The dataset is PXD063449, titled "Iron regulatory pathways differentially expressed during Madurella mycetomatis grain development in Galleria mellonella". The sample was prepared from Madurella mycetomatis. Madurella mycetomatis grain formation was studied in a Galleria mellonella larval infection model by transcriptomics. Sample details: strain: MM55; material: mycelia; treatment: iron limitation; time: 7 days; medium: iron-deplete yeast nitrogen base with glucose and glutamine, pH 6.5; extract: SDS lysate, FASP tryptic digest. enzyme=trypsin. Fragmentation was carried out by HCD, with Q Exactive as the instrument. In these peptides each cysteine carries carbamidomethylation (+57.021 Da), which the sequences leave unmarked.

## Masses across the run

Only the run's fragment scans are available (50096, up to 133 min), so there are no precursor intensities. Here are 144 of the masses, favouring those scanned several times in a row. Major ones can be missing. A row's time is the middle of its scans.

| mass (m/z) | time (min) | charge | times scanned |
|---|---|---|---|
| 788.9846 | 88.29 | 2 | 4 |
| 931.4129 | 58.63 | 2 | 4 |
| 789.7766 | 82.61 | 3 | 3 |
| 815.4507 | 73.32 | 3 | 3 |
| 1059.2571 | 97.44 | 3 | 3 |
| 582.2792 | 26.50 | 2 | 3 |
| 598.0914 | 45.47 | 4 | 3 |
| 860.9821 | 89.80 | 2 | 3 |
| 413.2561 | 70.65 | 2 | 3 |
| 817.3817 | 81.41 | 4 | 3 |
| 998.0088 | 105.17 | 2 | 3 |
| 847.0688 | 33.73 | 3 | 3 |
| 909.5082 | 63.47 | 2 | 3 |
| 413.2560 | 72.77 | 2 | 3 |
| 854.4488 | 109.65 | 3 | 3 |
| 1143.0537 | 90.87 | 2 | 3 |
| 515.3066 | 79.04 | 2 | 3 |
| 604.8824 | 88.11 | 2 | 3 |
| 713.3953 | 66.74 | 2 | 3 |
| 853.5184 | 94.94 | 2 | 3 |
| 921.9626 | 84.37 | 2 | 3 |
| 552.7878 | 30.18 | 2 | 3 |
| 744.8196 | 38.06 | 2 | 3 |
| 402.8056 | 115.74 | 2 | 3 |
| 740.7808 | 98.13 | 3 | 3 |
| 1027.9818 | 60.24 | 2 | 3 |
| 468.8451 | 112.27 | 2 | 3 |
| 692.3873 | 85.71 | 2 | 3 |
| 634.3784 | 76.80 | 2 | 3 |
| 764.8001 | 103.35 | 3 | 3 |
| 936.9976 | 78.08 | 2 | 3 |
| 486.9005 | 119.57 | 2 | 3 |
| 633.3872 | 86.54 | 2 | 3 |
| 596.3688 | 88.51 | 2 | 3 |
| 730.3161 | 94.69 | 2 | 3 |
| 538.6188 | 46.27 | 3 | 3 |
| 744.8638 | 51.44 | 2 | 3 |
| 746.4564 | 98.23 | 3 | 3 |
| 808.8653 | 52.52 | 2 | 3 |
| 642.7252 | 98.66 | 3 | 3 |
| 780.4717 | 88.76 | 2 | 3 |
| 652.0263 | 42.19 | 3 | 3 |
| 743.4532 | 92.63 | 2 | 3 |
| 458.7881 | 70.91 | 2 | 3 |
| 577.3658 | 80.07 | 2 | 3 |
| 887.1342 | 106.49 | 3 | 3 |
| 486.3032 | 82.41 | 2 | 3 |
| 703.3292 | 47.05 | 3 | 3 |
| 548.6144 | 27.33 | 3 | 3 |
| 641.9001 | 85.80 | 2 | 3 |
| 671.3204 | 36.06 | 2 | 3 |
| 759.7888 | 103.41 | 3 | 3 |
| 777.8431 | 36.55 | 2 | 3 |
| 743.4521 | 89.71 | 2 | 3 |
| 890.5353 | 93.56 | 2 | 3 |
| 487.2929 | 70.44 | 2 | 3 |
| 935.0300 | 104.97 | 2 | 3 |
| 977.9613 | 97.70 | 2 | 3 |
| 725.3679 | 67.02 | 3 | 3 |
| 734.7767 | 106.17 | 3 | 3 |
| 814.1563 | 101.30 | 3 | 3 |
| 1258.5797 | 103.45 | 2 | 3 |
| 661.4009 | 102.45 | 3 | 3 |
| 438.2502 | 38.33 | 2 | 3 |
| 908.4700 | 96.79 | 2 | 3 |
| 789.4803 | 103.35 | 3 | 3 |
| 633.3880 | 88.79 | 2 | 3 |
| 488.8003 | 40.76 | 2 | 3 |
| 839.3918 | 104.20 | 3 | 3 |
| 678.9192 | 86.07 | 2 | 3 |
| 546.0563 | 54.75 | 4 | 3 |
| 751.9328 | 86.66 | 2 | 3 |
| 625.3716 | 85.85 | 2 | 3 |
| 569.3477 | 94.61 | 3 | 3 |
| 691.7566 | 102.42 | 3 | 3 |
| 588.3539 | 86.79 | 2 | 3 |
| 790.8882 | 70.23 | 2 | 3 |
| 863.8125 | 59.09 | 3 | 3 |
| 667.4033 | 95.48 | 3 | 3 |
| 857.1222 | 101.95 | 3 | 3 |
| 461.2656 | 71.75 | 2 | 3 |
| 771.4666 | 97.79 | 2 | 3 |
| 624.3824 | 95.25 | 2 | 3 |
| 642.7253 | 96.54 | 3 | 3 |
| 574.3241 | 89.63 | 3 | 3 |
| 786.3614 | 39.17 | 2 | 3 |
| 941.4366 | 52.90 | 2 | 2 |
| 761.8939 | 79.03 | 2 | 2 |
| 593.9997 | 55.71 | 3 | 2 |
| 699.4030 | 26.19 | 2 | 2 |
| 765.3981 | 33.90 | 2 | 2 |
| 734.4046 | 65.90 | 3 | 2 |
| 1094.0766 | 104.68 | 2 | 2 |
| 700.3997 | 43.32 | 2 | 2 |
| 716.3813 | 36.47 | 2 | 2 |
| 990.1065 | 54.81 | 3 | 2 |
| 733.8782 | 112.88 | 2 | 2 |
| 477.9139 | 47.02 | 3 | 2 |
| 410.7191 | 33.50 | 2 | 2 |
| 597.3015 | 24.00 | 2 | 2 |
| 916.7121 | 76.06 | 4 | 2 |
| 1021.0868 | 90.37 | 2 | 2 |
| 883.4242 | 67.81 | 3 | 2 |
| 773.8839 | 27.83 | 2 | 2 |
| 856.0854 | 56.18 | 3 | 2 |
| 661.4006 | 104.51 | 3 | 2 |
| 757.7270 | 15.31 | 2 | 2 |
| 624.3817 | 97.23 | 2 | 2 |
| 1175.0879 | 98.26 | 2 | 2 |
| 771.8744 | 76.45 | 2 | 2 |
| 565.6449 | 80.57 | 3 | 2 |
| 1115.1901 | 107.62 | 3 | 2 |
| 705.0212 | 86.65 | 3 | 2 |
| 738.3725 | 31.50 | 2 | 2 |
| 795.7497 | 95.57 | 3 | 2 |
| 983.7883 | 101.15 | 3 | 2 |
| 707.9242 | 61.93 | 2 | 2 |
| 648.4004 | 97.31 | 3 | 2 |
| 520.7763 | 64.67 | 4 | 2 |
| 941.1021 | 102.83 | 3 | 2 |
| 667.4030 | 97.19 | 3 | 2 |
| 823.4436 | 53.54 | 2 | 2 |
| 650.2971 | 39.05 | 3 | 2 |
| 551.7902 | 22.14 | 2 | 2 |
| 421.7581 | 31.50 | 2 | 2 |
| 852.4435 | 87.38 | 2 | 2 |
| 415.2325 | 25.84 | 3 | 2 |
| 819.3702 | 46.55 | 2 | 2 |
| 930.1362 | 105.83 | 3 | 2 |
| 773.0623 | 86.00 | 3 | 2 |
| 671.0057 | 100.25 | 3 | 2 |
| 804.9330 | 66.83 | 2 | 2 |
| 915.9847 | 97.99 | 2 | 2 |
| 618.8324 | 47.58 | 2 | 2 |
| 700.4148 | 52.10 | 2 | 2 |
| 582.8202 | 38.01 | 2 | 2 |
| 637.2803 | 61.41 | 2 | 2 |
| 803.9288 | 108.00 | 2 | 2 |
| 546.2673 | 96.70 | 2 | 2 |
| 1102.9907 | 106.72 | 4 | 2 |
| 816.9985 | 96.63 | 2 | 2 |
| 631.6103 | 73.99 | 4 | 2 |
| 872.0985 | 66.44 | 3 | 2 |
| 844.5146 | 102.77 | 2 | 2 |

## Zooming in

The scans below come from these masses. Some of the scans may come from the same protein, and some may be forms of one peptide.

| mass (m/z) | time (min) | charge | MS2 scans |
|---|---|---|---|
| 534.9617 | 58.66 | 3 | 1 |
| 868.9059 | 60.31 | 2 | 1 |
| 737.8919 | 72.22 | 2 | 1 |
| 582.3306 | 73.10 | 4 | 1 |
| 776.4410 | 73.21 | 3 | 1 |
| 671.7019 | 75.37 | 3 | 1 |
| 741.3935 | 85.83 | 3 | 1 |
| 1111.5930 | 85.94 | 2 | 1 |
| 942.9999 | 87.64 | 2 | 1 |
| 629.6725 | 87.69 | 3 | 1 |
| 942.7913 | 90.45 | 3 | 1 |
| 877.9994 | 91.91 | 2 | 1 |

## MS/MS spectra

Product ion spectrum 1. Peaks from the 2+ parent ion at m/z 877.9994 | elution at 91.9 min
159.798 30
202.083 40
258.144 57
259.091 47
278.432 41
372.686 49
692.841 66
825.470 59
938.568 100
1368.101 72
Plausible peptides:
* SGLIKPQTLIEELSNL - 60%
From: Acetolactate synthase (MMYC01_209728, A0A175VPN9), if the peptide is right
Peak assignments: 258.14 [b3]; 825.47 [b8]; 938.57 [b9]

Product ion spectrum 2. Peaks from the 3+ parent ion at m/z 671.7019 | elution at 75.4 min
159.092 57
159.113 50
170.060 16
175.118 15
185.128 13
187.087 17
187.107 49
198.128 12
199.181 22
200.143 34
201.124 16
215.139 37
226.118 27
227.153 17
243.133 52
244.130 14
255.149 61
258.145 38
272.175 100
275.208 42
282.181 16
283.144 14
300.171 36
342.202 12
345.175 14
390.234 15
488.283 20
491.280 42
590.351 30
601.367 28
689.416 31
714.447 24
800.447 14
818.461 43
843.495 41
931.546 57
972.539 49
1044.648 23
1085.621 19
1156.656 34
Plausible peptides:
* WLIESDGPALLEVVTDKK - 99%
From: Acetolactate synthase (MMYC01_209728, A0A175VPN9)
Peak assignments: 159.09 [immonium W]; 185.13 [internal AL]; 187.11 [y3-NH3^2]; 201.12 [internal VT]; 215.14 [internal IE-CO]; 226.12 [internal GPA]; 243.13 [internal IE]; 244.13 [internal DK]; 272.18 [a2]; 275.21 [y2]; 282.18 [internal PAL]; 300.17 [b2]; 342.20 [internal LEV]; 345.18 [internal TDK]; 390.23 [y3]; 491.28 [y4]; 590.35 [y5]; 689.42 [y6]; 800.45 [y7-H2O]; 818.46 [y7]; 931.55 [y8]
Likely co-fragmented peptide: SVALEEIIEIAR (2+, m/z 671.88): 175.12 [y1]; 258.15 [b3]; 488.28 [y4]; 601.37 [y5]; 714.45 [y6]; 843.50 [y7]; 972.54 [y8]; 1085.62 [y9]; 1156.66 [y10]

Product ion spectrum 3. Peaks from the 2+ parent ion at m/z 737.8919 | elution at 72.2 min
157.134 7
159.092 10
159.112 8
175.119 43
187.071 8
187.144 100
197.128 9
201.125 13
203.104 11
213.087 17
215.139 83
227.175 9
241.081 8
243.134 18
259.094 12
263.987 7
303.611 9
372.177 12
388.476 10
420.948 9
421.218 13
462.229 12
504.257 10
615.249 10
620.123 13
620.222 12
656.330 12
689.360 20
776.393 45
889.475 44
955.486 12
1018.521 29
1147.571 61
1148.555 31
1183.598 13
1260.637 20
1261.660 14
Plausible peptides:
* TLIEELSNLTADR - 99%
From: Acetolactate synthase (MMYC01_209728, A0A175VPN9)
Peak assignments: 175.12 [y1]; 187.07 [internal AD]; 187.14 [a2]; 197.13 [b2-H2O]; 201.13 [internal LS]; 215.14 [b2]; 227.18 [internal LI]; 241.08 [internal EE-H2O]; 243.13 [internal IE]; 259.09 [internal EE]; 372.18 [internal IEE]; 462.23 [y4]; 689.36 [y6]; 776.39 [y7]; 889.48 [y8]; 1018.52 [y9]; 1147.57 [y10]; 1260.64 [y11]

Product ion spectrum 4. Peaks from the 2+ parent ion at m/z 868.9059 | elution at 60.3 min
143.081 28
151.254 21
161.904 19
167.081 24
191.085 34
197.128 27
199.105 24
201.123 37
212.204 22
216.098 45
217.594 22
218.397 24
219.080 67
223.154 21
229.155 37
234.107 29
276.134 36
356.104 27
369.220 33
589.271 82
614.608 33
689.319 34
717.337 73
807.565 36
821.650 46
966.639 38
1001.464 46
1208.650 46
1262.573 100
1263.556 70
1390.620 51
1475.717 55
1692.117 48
Plausible peptides:
* SMVDRQPWFDQINT - 90%
From: Acetolactate synthase (MMYC01_209728, A0A175VPN9)
Peak assignments: 191.09 [a2]; 216.10 [y2-H2O]; 219.08 [b2]; 234.11 [y2]; 589.27 [b5]; 717.34 [b6]; 1262.57 [b10]; 1390.62 [b11]

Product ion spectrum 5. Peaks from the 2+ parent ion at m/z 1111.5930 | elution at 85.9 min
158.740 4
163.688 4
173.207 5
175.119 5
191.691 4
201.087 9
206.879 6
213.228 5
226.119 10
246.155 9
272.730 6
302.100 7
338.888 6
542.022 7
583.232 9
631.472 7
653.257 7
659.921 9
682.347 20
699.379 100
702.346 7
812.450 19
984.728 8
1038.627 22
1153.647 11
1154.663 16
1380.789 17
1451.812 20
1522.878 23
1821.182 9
Plausible peptides:
* EAVEGDVAANLDLLIPQVEAR - 90%
From: Acetolactate synthase (MMYC01_209728, A0A175VPN9)
Peak assignments: 175.12 [y1]; 201.09 [b2]; 226.12 [internal PQ]; 246.16 [y2]; 302.10 [internal EGD]; 583.23 [b6-H2O]; 682.35 [y6-NH3]; 699.38 [y6]; 812.45 [y7]; 1038.63 [y9]; 1153.65 [y10]; 1380.79 [y12]; 1451.81 [y13]; 1522.88 [y14]

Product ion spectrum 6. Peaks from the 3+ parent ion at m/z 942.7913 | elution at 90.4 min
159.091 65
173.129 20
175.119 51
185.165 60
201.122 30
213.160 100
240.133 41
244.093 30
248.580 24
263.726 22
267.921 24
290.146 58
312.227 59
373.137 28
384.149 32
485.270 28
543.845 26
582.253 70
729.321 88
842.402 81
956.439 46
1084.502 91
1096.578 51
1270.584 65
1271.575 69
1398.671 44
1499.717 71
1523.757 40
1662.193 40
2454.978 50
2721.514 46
Plausible peptides:
* VIVLNNEEQGMVTQWQNLFYEDR selected as M+1 - 98%
From: Acetolactate synthase (MMYC01_209728, A0A175VPN9)
Peak assignments: 159.09 [immonium W]; 173.13 [internal VT-CO]; 175.12 [y1]; 185.17 [a2]; 201.12 [internal VT]; 213.16 [b2]; 244.09 [internal NE]; 290.15 [y2]; 312.23 [b3]; 373.14 [internal NEE]; 582.25 [y4]; 729.32 [y5]; 842.40 [y6]; 956.44 [y7]; 1084.50 [y8]; 1096.58 [b10]; 1270.58 [y9]

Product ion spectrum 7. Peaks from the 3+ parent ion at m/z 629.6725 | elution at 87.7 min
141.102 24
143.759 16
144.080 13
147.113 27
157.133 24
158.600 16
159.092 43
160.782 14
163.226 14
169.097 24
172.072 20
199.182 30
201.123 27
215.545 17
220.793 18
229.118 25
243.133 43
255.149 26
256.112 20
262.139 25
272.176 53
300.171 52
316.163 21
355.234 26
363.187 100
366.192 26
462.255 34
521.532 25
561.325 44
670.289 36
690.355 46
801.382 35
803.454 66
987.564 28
Plausible peptides:
* WLIESDGPALLEVVTDK selected as M+2 - 99%
From: Acetolactate synthase (MMYC01_209728, A0A175VPN9)
Peak assignments: 141.10 [internal PA-CO]; 147.11 [y1]; 159.09 [immonium W]; 169.10 [internal PA]; 201.12 [internal VT]; 229.12 [internal EV]; 243.13 [internal IE]; 262.14 [y2]; 272.18 [a2]; 300.17 [b2]; 363.19 [y3]; 462.26 [y4]; 561.33 [y5]; 801.38 [b7]; 803.45 [y7]; 987.56 [y9]

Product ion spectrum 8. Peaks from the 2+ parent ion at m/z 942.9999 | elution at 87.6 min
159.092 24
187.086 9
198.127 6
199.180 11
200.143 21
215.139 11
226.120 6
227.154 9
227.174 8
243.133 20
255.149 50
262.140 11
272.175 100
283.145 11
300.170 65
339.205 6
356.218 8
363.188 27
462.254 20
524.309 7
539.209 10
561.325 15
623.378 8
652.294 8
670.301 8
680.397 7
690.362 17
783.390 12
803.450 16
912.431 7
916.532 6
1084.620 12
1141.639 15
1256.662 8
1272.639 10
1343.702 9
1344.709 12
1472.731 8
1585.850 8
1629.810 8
Against scan 2, the neutral mass is about 128.10 Da lighter. Shared peaks include that scan's b2. Moved by the same mass: scan 2's y3 to 262.14 (y2 here), y4 to 363.19 (y3 here), y5 to 462.25 (y4 here), y6 to 561.33 (y5 here), y7 to 690.36 (y6 here).
Plausible peptides:
* WLIESDGPALLEVVTDK - 99%
From: Acetolactate synthase (MMYC01_209728, A0A175VPN9)
Peak assignments: 159.09 [immonium W]; 199.18 [internal LI-CO]; 215.14 [internal IE-CO]; 226.12 [internal GPA]; 227.17 [internal LI]; 243.13 [internal IE]; 262.14 [y2]; 272.18 [a2]; 300.17 [b2]; 356.22 [internal LIE]; 363.19 [y3]; 462.25 [y4]; 524.31 [internal PALLE]; 561.33 [y5]; 623.38 [internal PALLEV]; 690.36 [y6]; 803.45 [y7]; 916.53 [y8]; 1084.62 [y10]; 1141.64 [y11]; 1256.66 [y12]; 1343.70 [y13]; 1344.71 [y13 isotope]; 1472.73 [y14]; 1585.85 [y15]

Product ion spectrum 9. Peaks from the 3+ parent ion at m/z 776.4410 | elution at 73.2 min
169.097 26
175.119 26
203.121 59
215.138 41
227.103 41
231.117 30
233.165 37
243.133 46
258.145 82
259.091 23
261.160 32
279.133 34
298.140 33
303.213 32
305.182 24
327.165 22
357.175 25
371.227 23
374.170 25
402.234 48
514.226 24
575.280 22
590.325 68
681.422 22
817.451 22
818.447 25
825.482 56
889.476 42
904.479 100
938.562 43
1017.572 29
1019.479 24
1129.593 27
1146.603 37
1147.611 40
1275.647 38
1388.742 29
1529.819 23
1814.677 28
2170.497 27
Plausible peptides:
* SGLIKPQTLIEELSNLTADRK selected as M+1 - 99%
From: Acetolactate synthase (MMYC01_209728, A0A175VPN9)
Peak assignments: 215.14 [internal TL]; 243.13 [internal IE]; 258.15 [b3]; 259.09 [internal EE]; 303.21 [y2]; 327.17 [internal PQT]; 371.23 [b4]; 590.33 [y5]; 817.45 [y7]; 825.48 [b8]; 904.48 [y8]; 938.56 [b9]; 1017.57 [y9]; 1129.59 [y10-NH3]; 1146.60 [y10]; 1147.61 [y10 isotope]; 1275.65 [y11]; 1388.74 [y12]

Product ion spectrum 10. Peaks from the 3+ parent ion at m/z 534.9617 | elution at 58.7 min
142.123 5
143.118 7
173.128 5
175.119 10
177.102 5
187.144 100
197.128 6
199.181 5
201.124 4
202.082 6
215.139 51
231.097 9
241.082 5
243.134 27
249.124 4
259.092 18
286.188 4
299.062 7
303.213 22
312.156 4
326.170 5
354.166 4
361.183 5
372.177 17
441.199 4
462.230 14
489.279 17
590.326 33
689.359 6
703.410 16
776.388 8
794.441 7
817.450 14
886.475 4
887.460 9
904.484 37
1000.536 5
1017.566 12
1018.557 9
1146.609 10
Compared with scan 3, this peptide measures about 128.09 Da heavier. Shared peaks include scan 3's b2. Moved by the same mass: scan 3's y1 to 303.21 (y2 here), y4 to 590.33 (y5 here), y6 to 817.45 (y7 here), y7 to 904.48 (y8 here), y8 to 1017.57 (y9 here).
Plausible peptides:
* TLIEELSNLTADRK - 99%
From: Acetolactate synthase (MMYC01_209728, A0A175VPN9)
Peak assignments: 173.13 [internal LS-CO]; 187.14 [a2]; 197.13 [b2-H2O]; 201.12 [internal LS]; 202.08 [internal SN]; 215.14 [b2]; 231.10 [internal EE-CO]; 241.08 [internal EE-H2O]; 243.13 [internal IE]; 259.09 [internal EE]; 286.19 [y2-NH3]; 303.21 [y2]; 354.17 [internal IEE-H2O]; 372.18 [internal IEE]; 489.28 [y4]; 590.33 [y5]; 703.41 [y6]; 817.45 [y7]; 886.48 [y8-H2O]; 887.46 [y8-NH3]; 904.48 [y8]; 1000.54 [y9-NH3]; 1017.57 [y9]; 1146.61 [y10]

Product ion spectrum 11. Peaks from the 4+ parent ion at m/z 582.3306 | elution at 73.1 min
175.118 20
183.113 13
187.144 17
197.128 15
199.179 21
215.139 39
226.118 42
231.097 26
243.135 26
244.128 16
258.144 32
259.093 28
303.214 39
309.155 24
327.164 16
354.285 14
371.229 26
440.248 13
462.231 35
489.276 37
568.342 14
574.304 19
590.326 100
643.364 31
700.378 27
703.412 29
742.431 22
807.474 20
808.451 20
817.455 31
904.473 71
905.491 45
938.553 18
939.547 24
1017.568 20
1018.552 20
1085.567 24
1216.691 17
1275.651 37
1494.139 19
Compared with scan 10, this peptide measures about 723.43 Da heavier. The peaks in common include scan 10's y2, y4, y5, y6, y7, y8 and y9. Shifted by that mass: that scan's b2 to 938.55 (b9 here).
Plausible peptides:
* SGLIKPQTLIEELSNLTADRK - 99%
From: Acetolactate synthase (MMYC01_209728, A0A175VPN9)
Peak assignments: 187.14 [internal TL-CO]; 197.13 [internal TL-H2O]; 215.14 [internal TL]; 226.12 [internal PQ]; 231.10 [internal EE-CO]; 243.14 [internal IE]; 258.14 [b3]; 259.09 [internal EE]; 303.21 [y2]; 309.16 [internal PQT-H2O]; 327.16 [internal PQT]; 371.23 [b4]; 440.25 [internal PQTL]; 489.28 [y4]; 590.33 [y5]; 703.41 [y6]; 807.47 [b8-H2O]; 808.45 [b8-NH3]; 817.46 [y7]; 904.47 [y8]; 905.49 [y16-H2O^2]; 938.55 [b9]; 1017.57 [y9]; 1275.65 [y11]

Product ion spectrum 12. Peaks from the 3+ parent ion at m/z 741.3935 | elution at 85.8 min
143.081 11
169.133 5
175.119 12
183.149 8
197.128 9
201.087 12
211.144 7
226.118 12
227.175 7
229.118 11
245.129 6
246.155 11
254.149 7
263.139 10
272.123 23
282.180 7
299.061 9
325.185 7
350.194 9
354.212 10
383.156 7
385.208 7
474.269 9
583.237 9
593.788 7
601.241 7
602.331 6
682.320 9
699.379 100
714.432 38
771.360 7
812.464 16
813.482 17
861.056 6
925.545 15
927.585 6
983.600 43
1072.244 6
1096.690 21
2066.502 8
The same neutral mass as scan 5, at another charge and at about the same time. The peaks in common include that scan's b2, y1, y2, y6 and y7.
Plausible peptides:
* EAVEGDVAANLDLLIPQVEAR - 99%
From: Acetolactate synthase (MMYC01_209728, A0A175VPN9)
Peak assignments: 175.12 [y1]; 201.09 [b2]; 246.16 [y2]; 272.12 [internal GDV]; 325.19 [internal PQV]; 350.19 [y6^2]; 474.27 [y4]; 583.24 [b6-H2O]; 601.24 [b6]; 602.33 [y5]; 699.38 [y6]; 771.36 [b8]; 812.46 [y7]; 925.55 [y8]

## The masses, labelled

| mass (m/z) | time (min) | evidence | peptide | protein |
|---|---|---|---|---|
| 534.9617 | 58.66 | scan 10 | TLIEELSNLTADRK | Acetolactate synthase (A0A175VPN9) |
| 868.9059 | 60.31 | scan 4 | SMVDRQPWFDQINT | Acetolactate synthase (A0A175VPN9) |
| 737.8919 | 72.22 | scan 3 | TLIEELSNLTADR | Acetolactate synthase (A0A175VPN9) |
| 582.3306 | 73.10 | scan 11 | SGLIKPQTLIEELSNLTADRK | Acetolactate synthase (A0A175VPN9) |
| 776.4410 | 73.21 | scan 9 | SGLIKPQTLIEELSNLTADRK selected as M+1 | Acetolactate synthase (A0A175VPN9) |
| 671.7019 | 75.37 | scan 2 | WLIESDGPALLEVVTDKK | Acetolactate synthase (A0A175VPN9) |
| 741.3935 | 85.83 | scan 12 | EAVEGDVAANLDLLIPQVEAR | Acetolactate synthase (A0A175VPN9) |
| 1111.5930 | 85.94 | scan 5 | EAVEGDVAANLDLLIPQVEAR | Acetolactate synthase (A0A175VPN9) |
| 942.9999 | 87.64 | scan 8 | WLIESDGPALLEVVTDK | Acetolactate synthase (A0A175VPN9) |
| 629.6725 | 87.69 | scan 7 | WLIESDGPALLEVVTDK selected as M+2 | Acetolactate synthase (A0A175VPN9) |
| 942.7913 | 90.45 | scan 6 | VIVLNNEEQGMVTQWQNLFYEDR selected as M+1 | Acetolactate synthase (A0A175VPN9) |
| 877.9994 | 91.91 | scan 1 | SGLIKPQTLIEELSNL (uncertain) | Acetolactate synthase (A0A175VPN9), if the peptide is right |

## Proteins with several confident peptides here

- Scans 2, 3, 4, 5, 6, 7, 8, 9, 10, 11 and 12: 8 peptides of Acetolactate synthase (MMYC01_209728, A0A175VPN9). These scans cover residues 429-463, 479-499, 583-605 and 642-659 of its 699 residues. Scan 1 may belong here too.